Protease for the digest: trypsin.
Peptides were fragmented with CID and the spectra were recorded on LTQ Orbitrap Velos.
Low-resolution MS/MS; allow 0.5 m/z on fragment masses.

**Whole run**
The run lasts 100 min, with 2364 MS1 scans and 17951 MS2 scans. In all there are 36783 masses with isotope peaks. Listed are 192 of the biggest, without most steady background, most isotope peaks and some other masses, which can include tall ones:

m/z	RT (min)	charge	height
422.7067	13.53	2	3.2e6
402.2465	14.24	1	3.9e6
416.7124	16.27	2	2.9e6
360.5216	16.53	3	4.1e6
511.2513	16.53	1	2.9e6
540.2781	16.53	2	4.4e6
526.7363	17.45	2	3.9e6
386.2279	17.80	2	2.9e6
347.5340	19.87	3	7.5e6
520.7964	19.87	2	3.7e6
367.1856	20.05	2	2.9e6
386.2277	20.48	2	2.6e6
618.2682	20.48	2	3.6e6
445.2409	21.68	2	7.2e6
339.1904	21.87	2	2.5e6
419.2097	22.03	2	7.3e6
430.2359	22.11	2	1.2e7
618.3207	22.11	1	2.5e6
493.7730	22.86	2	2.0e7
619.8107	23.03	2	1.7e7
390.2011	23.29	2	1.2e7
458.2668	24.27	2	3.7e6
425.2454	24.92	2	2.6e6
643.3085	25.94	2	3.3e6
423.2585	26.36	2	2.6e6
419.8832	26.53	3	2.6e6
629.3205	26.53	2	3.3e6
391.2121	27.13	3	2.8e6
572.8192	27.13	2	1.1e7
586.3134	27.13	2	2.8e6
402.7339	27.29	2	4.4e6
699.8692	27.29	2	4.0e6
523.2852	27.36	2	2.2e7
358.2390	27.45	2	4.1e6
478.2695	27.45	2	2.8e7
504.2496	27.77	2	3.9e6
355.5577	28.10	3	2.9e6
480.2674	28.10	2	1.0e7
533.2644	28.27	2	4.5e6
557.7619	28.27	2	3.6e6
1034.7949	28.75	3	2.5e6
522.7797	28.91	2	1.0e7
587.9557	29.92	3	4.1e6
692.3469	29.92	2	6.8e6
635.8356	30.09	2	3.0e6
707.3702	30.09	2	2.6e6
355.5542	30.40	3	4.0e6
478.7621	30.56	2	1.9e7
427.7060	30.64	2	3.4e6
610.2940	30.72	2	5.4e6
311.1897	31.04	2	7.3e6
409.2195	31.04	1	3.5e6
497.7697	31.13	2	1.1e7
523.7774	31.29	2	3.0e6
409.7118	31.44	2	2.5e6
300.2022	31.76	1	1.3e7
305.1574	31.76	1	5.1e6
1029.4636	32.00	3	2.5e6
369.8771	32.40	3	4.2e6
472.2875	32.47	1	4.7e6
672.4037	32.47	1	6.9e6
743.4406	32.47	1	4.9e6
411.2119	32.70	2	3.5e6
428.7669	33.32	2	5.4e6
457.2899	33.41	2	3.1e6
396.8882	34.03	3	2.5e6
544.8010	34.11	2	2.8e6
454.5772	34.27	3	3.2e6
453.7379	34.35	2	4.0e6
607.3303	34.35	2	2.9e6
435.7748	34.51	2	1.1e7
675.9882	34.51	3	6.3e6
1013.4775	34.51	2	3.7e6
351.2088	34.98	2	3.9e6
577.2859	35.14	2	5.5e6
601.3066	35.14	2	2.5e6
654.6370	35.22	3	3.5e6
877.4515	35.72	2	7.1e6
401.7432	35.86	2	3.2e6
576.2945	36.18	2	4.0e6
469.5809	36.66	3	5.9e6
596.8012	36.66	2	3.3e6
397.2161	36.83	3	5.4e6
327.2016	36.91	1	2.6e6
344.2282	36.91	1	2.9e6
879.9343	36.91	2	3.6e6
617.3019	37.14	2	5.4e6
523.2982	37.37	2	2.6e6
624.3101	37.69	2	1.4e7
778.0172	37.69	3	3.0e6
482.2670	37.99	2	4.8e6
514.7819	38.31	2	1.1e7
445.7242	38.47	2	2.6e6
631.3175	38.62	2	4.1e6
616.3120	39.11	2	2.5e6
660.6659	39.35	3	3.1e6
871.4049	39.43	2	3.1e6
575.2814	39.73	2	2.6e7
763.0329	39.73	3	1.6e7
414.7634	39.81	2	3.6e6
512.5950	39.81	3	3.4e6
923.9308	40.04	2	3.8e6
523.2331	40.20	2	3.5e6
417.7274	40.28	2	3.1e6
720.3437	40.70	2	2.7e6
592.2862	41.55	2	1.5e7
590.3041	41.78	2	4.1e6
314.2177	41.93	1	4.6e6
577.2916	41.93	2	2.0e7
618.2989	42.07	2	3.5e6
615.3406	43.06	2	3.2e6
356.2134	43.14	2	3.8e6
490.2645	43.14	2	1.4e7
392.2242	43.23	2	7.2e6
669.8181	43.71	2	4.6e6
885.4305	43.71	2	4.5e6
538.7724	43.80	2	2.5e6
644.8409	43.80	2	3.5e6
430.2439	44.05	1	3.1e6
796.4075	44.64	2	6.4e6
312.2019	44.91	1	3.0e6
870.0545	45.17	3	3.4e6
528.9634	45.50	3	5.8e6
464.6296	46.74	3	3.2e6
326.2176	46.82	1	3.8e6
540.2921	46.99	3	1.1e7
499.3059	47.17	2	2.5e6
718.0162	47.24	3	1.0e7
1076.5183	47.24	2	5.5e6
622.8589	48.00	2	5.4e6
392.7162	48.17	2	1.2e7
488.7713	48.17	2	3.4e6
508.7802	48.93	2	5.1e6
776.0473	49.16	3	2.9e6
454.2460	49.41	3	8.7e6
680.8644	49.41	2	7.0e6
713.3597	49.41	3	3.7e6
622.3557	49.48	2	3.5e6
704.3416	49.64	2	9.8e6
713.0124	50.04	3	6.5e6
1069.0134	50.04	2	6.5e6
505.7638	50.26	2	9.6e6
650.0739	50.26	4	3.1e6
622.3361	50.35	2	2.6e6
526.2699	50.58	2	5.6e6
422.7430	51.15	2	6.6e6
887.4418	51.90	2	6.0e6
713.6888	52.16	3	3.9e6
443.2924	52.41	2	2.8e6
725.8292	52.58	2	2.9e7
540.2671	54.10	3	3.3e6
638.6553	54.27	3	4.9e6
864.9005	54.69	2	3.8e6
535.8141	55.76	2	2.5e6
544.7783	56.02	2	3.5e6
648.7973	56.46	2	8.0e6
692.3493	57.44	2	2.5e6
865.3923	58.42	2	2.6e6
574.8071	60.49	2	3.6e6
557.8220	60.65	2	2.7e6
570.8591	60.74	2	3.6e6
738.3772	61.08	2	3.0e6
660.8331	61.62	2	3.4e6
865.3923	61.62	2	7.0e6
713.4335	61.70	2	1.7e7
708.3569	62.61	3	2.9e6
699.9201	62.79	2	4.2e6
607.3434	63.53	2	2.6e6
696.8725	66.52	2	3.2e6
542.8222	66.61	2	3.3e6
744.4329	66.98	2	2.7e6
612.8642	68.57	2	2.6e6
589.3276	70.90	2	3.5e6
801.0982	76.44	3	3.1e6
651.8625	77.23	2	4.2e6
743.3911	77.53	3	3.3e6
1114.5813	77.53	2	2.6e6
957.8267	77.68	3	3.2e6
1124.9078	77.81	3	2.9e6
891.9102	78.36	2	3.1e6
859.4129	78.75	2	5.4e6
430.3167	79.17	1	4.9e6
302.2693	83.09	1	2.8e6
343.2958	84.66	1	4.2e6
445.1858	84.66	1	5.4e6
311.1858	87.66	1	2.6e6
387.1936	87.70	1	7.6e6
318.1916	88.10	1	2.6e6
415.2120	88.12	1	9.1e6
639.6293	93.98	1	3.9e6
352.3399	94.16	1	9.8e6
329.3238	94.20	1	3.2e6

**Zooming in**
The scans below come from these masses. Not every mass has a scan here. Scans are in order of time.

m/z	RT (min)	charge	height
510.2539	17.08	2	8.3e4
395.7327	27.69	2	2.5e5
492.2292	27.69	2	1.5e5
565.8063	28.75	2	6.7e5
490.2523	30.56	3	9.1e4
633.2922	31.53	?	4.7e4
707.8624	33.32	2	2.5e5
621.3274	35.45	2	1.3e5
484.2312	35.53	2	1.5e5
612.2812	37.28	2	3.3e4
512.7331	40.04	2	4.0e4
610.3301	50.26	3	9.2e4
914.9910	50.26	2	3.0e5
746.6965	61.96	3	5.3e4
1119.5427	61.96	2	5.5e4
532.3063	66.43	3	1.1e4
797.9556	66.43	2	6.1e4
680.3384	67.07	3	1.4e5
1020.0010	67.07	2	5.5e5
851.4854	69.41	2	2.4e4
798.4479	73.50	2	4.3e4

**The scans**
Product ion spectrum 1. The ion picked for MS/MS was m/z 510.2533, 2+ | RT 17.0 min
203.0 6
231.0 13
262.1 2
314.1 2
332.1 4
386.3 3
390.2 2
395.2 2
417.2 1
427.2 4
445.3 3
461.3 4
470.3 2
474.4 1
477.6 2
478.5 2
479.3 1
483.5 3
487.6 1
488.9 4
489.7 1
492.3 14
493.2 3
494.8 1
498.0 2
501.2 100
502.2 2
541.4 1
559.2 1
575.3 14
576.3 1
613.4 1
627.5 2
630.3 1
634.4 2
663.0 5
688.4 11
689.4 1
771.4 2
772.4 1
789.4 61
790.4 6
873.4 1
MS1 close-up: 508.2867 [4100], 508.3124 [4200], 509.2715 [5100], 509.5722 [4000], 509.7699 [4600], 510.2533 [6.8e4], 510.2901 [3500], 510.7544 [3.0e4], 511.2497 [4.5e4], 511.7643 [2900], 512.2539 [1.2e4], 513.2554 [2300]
Peptide: TETINAQDK
Confidence: very high
Peak assignments:
203.0: a2
231.0: b2
262.1: y2
332.1: b3
386.3: y7-H2O++
390.2: y3
395.2: y7++
427.2: b4-H2O
445.3: b4
461.3: y4
501.2: precursor-H2O++
559.2: b5
575.3: y5
576.3: y5 13C
630.3: b6
688.4: y6
689.4: y6 13C
771.4: y7-H2O
789.4: y7
790.4: y7 13C
873.4: b8

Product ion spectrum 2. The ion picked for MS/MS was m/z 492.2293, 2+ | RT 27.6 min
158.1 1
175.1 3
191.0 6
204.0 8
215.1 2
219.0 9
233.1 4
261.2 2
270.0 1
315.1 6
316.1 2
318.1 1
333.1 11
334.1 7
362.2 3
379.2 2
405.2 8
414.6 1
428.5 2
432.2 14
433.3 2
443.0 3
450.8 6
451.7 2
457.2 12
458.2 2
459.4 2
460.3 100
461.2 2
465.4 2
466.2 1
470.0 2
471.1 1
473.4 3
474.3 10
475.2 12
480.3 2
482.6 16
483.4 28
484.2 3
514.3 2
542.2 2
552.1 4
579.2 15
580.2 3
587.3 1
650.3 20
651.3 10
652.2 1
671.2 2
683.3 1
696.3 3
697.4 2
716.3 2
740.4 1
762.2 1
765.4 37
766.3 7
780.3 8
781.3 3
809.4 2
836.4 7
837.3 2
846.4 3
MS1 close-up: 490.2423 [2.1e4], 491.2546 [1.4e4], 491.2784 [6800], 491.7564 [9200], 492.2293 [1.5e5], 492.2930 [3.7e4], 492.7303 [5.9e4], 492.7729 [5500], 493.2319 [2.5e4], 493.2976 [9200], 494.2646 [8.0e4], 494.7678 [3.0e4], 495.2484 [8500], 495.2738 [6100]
Peptide: M(ox)ADAFVEGK
Confidence: very high
Peak assignments:
191.0: a2
204.0: y2
219.0: b2
315.1: y3-H2O
333.1: y3
334.1: b3
405.2: b4
432.2: y4
433.3: y4 13C
483.4: precursor-H2O++
552.1: b5
579.2: y5
580.2: y5 13C
650.3: y6
651.3: b6
652.2: b6 13C
765.4: y7
766.3: y7 13C
780.3: b7
781.3: b7 13C
809.4: a8
836.4: y8

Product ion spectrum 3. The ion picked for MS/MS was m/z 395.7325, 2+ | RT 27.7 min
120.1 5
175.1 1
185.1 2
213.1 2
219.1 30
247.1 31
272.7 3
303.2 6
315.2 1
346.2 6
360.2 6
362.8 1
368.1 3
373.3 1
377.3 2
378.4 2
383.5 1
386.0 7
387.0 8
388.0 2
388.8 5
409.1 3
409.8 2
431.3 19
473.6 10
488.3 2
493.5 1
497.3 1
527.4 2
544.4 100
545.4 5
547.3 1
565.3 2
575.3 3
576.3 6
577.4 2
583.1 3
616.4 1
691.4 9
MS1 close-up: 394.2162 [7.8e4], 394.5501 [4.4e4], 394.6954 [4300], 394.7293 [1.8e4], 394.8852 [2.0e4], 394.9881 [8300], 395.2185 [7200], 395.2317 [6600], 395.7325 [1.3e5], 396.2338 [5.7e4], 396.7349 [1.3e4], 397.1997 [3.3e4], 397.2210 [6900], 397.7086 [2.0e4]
Peptide: VFIAGQR
Confidence: high
Peak assignments:
120.1: imm(F)
219.1: a2
247.1: b2
272.7: y5++
303.2: y2
346.2: y6++
431.3: y4 or b4
488.3: b5
527.4: y5-NH3
544.4: y5
545.4: y5 13C
691.4: y6

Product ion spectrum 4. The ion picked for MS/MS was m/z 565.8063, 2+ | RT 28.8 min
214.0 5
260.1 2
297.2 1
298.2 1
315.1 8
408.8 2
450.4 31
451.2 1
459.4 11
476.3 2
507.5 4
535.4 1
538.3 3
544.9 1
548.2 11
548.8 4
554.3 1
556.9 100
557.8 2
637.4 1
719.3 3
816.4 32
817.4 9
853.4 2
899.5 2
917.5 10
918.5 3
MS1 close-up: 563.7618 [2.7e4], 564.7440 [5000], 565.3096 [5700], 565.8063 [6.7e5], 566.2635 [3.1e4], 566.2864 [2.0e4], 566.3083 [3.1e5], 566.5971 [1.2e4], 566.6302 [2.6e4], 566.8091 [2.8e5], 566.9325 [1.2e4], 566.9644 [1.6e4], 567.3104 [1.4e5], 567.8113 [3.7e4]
Peptide: VNTPGSVSEIK
Confidence: very high
Peak assignments:
214.0: b2
260.1: y2
297.2: b3-H2O
315.1: b3
408.8: y8++
450.4: y9-H2O++
459.4: y9++
476.3: y4
507.5: y10-H2O++
538.3: b6-H2O
556.9: precursor-H2O++
719.3: y7
816.4: y8
817.4: y8 13C
853.4: b9-H2O
899.5: y9-H2O
917.5: y9
918.5: y9 13C

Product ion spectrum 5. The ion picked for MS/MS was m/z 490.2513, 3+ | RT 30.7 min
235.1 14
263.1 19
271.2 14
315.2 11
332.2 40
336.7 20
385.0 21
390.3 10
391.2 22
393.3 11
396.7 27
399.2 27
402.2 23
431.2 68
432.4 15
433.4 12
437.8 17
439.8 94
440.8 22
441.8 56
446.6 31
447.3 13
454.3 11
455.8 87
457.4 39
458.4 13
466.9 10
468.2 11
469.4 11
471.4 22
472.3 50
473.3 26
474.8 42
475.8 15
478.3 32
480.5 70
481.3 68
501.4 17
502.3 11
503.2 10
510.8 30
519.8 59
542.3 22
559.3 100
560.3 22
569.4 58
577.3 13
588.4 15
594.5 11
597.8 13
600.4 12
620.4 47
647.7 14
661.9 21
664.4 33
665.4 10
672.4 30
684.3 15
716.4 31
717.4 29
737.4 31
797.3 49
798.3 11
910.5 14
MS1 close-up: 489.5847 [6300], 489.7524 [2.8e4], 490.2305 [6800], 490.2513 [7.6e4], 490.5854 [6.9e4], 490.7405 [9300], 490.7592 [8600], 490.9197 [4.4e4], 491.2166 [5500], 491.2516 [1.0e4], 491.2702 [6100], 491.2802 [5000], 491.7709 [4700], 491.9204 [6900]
Peptide: SSNHEELLQVGQK
Confidence: very high
Peak assignments:
315.2: y3-NH3
332.2: y3
336.7: y6++
390.3: b7-H2O++
393.3: y7++
399.2: b7++
431.2: y4
432.4: y4 13C
455.8: b8++
519.8: b9++
542.3: y5-NH3
559.3: y5
560.3: y5 13C
569.4: b10++
597.8: b11++
647.7: y11++
661.9: b12++
672.4: y6
684.3: b6
797.3: b7
798.3: b7 13C
910.5: b8

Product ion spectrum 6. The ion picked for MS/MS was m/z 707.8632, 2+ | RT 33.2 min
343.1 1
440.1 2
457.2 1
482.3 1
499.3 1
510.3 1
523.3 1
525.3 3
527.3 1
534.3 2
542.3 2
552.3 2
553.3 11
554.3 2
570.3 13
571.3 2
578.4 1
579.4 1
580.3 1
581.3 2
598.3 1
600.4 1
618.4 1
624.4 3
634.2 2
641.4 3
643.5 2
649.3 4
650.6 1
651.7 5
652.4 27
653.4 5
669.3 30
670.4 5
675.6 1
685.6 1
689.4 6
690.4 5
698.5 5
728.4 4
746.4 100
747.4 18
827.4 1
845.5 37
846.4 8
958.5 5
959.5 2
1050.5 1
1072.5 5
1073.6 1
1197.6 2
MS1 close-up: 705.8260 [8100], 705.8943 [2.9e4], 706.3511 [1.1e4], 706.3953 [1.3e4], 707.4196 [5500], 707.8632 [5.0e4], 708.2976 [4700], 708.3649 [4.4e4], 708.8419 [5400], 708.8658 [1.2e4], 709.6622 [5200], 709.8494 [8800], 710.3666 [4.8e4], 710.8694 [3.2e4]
Peptide: AAAENIVPN(deam)STGAAK
Confidence: high
Peak assignments:
440.1: b5-NH3
534.3: y6
542.3: a6
553.3: b6-NH3
554.3: b6-NH3 13C
570.3: b6
571.3: b6 13C
641.4: a7
649.3: y7
652.4: b7-NH3
653.4: b7-NH3 13C
669.3: b7
670.4: b7 13C
728.4: y8-H2O
746.4: y8
747.4: y8 13C
845.5: y9
846.4: y9 13C
958.5: y10
959.5: y10 13C
1072.5: y11
1073.6: y11 13C
1197.6: b13

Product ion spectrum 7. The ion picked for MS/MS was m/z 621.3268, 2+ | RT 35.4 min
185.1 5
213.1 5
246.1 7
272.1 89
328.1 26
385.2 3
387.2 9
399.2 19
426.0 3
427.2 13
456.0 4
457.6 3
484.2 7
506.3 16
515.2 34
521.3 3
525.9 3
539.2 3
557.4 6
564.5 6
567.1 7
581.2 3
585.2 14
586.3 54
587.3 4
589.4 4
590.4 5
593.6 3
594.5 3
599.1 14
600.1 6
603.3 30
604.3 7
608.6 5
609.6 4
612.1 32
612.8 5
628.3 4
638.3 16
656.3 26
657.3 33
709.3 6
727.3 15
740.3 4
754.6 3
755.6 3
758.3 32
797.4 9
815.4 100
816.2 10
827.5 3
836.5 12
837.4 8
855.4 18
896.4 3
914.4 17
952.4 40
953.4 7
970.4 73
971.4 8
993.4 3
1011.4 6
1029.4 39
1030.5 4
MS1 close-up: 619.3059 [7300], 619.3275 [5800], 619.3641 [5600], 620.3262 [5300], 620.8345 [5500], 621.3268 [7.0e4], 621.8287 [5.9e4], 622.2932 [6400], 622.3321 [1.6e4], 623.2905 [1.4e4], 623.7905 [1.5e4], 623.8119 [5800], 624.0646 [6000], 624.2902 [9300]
Peptide: LVDVGTAAQDPR
Confidence: very high
Peak assignments:
185.1: a2
213.1: b2
272.1: y2
328.1: b3
387.2: y3
399.2: a4
427.2: b4
484.2: b5
506.3: y10-H2O++
515.2: y4
585.2: b6
586.3: y5
587.3: y5 13C
612.1: precursor-H2O++
628.3: a7
638.3: b7-H2O
656.3: b7
657.3: y6
709.3: b8-H2O
727.3: b8
740.3: y7-H2O
758.3: y7
797.4: y8-H2O
815.4: y8
816.2: y8 13C
855.4: b9
896.4: y9-H2O
914.4: y9
952.4: b10-H2O
970.4: b10
971.4: b10 13C
1011.4: y10-H2O
1029.4: y10
1030.5: y10 13C

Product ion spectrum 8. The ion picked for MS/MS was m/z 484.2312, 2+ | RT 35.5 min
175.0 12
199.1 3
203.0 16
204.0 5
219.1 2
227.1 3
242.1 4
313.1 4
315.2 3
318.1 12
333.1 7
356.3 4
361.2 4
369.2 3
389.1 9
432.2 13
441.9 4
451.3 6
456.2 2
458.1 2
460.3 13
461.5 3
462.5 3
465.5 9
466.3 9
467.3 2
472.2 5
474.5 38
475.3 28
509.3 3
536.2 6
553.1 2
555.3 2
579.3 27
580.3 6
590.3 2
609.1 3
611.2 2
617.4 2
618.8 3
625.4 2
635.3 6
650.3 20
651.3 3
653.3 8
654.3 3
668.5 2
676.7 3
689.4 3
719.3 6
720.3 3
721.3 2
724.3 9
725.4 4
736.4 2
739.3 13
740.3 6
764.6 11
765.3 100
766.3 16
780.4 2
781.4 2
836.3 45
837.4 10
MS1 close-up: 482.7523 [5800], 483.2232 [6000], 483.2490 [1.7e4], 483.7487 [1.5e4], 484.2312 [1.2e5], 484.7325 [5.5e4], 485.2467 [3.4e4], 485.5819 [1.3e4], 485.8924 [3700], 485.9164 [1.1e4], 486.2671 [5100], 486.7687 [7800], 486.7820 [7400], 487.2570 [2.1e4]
Compared with scan 2, the neutral mass is about 16.00 Da lighter. Recurring here: scan 2's y3, y4, y5, y6, y7 and y8. Moved by the same mass: scan 2's b2 to 203.0, b3 to 318.1, b4 to 389.1, b5 to 536.2, b6 to 635.3.
Peptide: MADAFVEGK
Confidence: very high
Peak assignments:
175.0: a2
203.0: b2
315.2: y3-H2O
318.1: b3
333.1: y3
389.1: b4
432.2: y4
536.2: b5
579.3: y5
580.3: y5 13C
635.3: b6
650.3: y6
651.3: y6 13C
765.3: y7
766.3: y7 13C
836.3: y8
837.4: y8 13C

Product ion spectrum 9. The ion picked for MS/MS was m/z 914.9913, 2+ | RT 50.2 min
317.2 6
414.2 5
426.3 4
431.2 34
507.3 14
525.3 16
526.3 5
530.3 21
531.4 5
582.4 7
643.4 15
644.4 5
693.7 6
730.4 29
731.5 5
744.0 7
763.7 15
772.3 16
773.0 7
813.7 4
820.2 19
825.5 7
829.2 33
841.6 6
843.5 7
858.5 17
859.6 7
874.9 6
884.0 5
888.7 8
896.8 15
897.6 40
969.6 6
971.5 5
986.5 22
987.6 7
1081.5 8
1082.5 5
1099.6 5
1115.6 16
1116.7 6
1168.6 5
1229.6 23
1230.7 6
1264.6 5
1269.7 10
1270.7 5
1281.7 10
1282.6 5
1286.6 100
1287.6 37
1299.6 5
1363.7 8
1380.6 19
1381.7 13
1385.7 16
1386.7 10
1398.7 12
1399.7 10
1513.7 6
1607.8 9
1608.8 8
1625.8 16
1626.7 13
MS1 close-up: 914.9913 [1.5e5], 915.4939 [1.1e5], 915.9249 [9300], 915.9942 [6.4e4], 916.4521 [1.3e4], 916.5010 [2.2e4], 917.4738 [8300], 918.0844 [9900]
Peptide: ATIGTVGNEQQSLVNLGK
Confidence: very high
Peak assignments:
317.2: y3
414.2: y4-NH3
426.3: b5-H2O
431.2: y4
525.3: b6-H2O
526.3: b6-H2O 13C
530.3: y5
531.4: y5 13C
582.4: b7-H2O
643.4: y6
644.4: y6 13C
730.4: y7
731.5: y7 13C
744.0: y14++
772.3: y15++
820.2: y16-H2O++
825.5: b9-H2O
829.2: y16++
841.6: y8-NH3
843.5: b9
858.5: y8
859.6: y8 13C
969.6: y9-NH3
971.5: b10
986.5: y9
987.6: y9 13C
1081.5: b11-H2O
1099.6: b11
1115.6: y10
1116.7: y10 13C
1168.6: b12-H2O
1229.6: y11
1230.7: y11 13C
1281.7: b13-H2O
1286.6: y12
1287.6: y12 13C
1299.6: b13
1380.6: b14-H2O
1385.7: y13
1386.7: y13 13C
1398.7: b14
1399.7: b14 13C
1607.8: b16-H2O
1625.8: b16
1626.7: b16 13C

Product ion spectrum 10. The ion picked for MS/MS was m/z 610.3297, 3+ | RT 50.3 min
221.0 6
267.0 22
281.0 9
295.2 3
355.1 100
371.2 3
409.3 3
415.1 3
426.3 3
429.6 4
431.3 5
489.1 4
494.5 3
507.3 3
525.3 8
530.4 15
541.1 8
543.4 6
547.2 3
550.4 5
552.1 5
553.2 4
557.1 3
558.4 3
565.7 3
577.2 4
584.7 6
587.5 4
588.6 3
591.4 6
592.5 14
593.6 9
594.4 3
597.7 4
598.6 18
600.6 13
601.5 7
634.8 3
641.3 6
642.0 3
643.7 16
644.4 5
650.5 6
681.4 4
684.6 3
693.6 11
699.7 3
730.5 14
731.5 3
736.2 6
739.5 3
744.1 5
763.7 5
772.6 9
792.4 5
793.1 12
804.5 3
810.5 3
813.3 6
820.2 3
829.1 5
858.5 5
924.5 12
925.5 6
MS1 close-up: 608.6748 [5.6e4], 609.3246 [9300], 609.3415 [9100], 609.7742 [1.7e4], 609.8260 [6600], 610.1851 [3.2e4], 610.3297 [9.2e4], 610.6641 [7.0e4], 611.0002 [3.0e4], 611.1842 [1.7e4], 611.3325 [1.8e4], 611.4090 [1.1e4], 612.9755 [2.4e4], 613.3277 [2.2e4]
The same neutral mass as scan 9, in a different charge state and at about the same time. Shared peaks include scan 9's y4, y5, y7, y8, y15++ and y16++.
Peptide: ATIGTVGNEQQSLVNLGK
Confidence: very high
Peak assignments:
426.3: b5-H2O
431.3: y4
530.4: y5
543.4: b6
558.4: y10++
600.6: b7
601.5: b7 13C
643.7: y6 or y12++
650.5: b13++
693.6: y13++
730.5: y7
731.5: y7 13C
772.6: y15++
829.1: y16++
858.5: y8

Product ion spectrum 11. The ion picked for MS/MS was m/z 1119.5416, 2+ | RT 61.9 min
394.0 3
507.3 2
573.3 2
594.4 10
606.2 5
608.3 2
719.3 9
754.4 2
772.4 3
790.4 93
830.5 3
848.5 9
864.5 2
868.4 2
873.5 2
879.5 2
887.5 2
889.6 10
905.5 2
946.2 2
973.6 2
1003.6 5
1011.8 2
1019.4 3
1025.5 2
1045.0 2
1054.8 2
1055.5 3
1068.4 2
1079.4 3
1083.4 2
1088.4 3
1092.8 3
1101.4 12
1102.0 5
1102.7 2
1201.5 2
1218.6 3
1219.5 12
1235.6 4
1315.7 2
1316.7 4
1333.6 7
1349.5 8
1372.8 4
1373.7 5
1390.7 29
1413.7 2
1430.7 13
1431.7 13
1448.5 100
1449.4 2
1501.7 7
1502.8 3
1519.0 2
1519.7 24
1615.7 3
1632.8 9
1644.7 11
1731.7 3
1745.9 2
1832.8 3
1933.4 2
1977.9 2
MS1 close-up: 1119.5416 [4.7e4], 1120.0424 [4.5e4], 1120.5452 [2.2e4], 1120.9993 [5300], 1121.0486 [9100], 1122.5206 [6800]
Peptide: DYDVLIEGNTDNVPVSTTSAK
Confidence: very high
Peak assignments:
394.0: b3
507.3: y5
594.4: y6
606.2: b5
719.3: b6
772.4: y8-H2O
790.4: y8
830.5: b7-H2O
848.5: b7
864.5: y17-H2O++
873.5: y17++
889.6: y9
905.5: b8
1003.6: y10
1019.4: b9
1101.4: y11-NH3
1218.6: b11-NH3
1219.5: y12
1235.6: b11
1315.7: y13-H2O
1316.7: y13-NH3
1333.6: y13
1349.5: b12
1372.8: y14-H2O
1373.7: y14-NH3
1390.7: y14
1430.7: b13-H2O
1431.7: b13-NH3
1448.5: b13
1449.4: b13 13C
1501.7: y15-H2O
1519.7: y15
1615.7: y16-NH3
1632.8: y16
1644.7: b15
1731.7: b16
1745.9: y17
1832.8: b17

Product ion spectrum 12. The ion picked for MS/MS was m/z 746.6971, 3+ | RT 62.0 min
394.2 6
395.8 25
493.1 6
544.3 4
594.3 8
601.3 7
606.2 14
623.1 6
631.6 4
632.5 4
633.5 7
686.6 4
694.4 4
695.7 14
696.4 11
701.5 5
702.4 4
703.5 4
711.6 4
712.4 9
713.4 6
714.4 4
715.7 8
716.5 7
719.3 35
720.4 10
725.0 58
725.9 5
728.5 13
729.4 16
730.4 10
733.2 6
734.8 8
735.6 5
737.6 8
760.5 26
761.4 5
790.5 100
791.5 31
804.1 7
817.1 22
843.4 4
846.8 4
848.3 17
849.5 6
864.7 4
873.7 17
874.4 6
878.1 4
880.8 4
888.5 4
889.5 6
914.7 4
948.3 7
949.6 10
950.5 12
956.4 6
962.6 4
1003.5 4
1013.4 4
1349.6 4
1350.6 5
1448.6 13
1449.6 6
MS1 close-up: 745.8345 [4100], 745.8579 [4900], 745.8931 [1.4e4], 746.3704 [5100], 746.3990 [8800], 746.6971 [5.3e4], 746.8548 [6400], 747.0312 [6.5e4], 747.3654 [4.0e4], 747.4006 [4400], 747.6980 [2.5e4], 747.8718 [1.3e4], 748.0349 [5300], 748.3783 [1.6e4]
The same neutral mass as scan 11, in a different charge state and at about the same time. Recurring here: that scan's b7, b12, b13, y6, y8, y9, y10 and y17++.
Peptide: DYDVLIEGNTDNVPVSTTSAK
Confidence: high
Peak assignments:
394.2: b3
395.8: y8++
493.1: b4
594.3: y6
601.3: y12-H2O++
606.2: b5
695.7: y14++
719.3: b6
720.4: b6 13C
725.0: b13++
760.5: y15++
790.5: y8
791.5: y8 13C
817.1: y16++
848.3: b7
873.7: y17++
889.5: y9
1003.5: y10
1349.6: b12
1448.6: b13
1449.6: b13 13C

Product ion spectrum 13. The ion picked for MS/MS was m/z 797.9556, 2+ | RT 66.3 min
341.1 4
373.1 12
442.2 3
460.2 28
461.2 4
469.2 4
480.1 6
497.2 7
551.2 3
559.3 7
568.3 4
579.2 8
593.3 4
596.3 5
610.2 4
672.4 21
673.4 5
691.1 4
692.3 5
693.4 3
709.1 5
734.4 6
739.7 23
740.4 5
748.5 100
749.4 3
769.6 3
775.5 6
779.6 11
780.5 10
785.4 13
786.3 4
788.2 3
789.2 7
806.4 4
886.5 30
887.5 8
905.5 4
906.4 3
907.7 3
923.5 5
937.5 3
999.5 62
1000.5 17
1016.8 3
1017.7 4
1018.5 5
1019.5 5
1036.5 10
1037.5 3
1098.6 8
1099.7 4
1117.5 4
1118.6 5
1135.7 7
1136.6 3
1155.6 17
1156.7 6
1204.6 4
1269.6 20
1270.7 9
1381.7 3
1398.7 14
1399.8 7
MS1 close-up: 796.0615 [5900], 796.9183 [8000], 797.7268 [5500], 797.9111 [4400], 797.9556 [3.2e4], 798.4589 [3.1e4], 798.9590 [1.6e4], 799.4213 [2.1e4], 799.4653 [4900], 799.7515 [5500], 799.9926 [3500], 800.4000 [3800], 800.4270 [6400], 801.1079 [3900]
Peptide: VPENGVLTILVSPEK
Confidence: very high
Peak assignments:
373.1: y3
442.2: y4-H2O
460.2: y4
461.2: y4 13C
469.2: a5
480.1: b5-NH3
497.2: b5
559.3: y5
568.3: a6
579.2: b6-NH3
596.3: b6
672.4: y6
673.4: y6 13C
692.3: b7-NH3
748.5: y14++
785.4: y7
786.3: y7 13C
886.5: y8
887.5: y8 13C
905.5: b9-H2O
923.5: b9
999.5: y9
1000.5: y9 13C
1018.5: b10-H2O
1036.5: b10
1037.5: b10 13C
1098.6: y10
1099.7: y10 13C
1118.6: b11-NH3
1135.7: b11
1136.6: b11 13C
1155.6: y11
1156.7: y11 13C
1204.6: b12-H2O
1269.6: y12
1270.7: y12 13C
1381.7: y13-NH3
1398.7: y13
1399.8: y13 13C

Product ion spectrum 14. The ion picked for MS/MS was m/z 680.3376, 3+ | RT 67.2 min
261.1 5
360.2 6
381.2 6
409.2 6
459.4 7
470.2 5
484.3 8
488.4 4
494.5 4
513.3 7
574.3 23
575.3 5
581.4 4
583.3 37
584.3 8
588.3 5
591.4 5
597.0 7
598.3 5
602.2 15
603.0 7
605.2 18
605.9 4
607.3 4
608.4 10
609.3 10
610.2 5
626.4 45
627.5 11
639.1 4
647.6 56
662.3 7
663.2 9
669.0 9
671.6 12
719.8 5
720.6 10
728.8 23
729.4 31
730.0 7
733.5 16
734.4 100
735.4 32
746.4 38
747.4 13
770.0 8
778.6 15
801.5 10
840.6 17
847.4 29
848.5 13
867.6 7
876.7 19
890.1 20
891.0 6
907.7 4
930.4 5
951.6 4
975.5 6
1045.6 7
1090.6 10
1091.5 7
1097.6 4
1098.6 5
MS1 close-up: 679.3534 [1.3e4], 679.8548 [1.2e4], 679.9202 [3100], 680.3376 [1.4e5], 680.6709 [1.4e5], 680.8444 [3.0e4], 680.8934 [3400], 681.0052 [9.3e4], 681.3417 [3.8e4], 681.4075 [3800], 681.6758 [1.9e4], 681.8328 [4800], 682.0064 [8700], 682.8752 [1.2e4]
Peptide: TGEPVVYTFDENLDVVNK
Confidence: very high
Peak assignments:
261.1: y2
360.2: y3
459.4: y4
484.3: b5
574.3: y5
575.3: y5 13C
583.3: b6
584.3: b6 13C
597.0: y10++
647.6: y11++
728.8: y12++
733.5: b13++
746.4: b7
747.4: b7 13C
778.6: y13++
801.5: y7
840.6: b15++
847.4: b8
848.5: b8 13C
876.7: y15++
890.1: b16++
930.4: y8
1045.6: y9

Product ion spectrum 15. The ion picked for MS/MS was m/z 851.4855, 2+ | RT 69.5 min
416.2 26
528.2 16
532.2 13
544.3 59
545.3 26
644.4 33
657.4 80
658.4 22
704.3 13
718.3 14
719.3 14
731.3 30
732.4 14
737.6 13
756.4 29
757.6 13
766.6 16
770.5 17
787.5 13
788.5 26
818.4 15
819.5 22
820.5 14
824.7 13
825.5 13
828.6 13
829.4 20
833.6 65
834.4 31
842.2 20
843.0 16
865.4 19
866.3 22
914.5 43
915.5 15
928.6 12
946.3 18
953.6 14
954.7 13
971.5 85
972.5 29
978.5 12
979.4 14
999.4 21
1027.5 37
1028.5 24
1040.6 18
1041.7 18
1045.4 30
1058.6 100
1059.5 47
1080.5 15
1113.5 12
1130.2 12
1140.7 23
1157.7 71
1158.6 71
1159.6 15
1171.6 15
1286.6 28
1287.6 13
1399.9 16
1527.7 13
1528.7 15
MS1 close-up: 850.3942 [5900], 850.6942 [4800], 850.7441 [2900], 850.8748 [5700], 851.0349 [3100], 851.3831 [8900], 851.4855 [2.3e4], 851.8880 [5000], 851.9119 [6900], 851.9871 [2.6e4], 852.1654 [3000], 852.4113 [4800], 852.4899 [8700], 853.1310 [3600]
Peptide: GLFQVVSGGTVLQLQR
Confidence: very high
Peak assignments:
416.2: y3
528.2: b5-NH3
544.3: y4
545.3: b5
644.4: b6
657.4: y5
658.4: y5 13C
731.3: b7
732.4: b7 13C
756.4: y6
757.6: y6 13C
766.6: y14++
770.5: b8-H2O
788.5: b8
914.5: y8
915.5: y8 13C
946.3: b10
953.6: y9-H2O
971.5: y9
972.5: y9 13C
1027.5: b11-H2O
1040.6: y10-H2O
1045.4: b11
1058.6: y10
1059.5: y10 13C
1140.7: b12-H2O
1157.7: y11
1158.6: b12
1159.6: b12 13C
1286.6: b13
1287.6: b13 13C
1527.7: b15
1528.7: b15 13C

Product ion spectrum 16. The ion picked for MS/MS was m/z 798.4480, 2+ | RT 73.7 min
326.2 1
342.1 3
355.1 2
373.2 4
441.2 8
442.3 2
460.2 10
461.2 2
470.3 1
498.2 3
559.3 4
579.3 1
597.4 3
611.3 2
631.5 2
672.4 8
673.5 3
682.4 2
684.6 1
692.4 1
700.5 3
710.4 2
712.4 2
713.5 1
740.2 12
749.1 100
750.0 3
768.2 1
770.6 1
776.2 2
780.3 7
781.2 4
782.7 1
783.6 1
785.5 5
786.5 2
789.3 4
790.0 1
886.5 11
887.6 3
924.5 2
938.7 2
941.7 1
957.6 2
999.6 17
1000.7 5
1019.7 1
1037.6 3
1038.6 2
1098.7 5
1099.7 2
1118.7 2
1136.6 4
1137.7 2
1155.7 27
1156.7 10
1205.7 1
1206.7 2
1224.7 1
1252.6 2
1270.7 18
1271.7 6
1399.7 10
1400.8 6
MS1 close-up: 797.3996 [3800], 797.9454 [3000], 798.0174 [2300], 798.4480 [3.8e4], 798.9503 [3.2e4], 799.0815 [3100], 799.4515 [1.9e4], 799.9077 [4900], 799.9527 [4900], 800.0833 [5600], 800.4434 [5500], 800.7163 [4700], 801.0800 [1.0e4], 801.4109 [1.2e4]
Compared with scan 13, the neutral mass is about 0.98 Da heavier. Shared peaks include that scan's y4, y5, y6, y7, y8, y9, y10 and y11.
Peptide: VPEN(deam)GVLTILVSPEK
Confidence: very high
Peak assignments:
373.2: y3
441.2: b4
460.2: y4
461.2: y4 13C
498.2: b5
559.3: y5
597.4: b6
672.4: y6
673.5: y6 13C
700.5: y13++
710.4: b7
740.2: y14-H2O++
749.1: y14++
785.5: y7
786.5: y7 13C
886.5: y8
887.6: y8 13C
924.5: b9
999.6: y9
1000.7: y9 13C
1037.6: b10
1038.6: b10 13C
1098.7: y10
1099.7: y10 13C
1136.6: b11
1155.7: y11
1156.7: y11 13C
1270.7: y12
1271.7: y12 13C
1399.7: y13
1400.8: y13 13C

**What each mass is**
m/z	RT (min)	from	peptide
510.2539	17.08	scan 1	TETINAQDK
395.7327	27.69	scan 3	VFIAGQR
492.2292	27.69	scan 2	M(ox)ADAFVEGK
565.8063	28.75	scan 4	VNTPGSVSEIK
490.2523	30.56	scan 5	SSNHEELLQVGQK
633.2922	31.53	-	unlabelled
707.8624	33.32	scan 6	AAAENIVPN(deam)STGAAK
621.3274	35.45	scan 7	LVDVGTAAQDPR
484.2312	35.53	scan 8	MADAFVEGK
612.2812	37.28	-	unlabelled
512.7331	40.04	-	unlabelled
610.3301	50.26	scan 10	ATIGTVGNEQQSLVNLGK
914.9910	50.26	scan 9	ATIGTVGNEQQSLVNLGK
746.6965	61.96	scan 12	DYDVLIEGNTDNVPVSTTSAK
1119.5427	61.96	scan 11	DYDVLIEGNTDNVPVSTTSAK
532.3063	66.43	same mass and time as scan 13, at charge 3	VPENGVLTILVSPEK
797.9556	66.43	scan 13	VPENGVLTILVSPEK
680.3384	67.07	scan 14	TGEPVVYTFDENLDVVNK
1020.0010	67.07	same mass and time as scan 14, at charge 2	TGEPVVYTFDENLDVVNK
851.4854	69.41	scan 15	GLFQVVSGGTVLQLQR
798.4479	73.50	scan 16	VPEN(deam)GVLTILVSPEK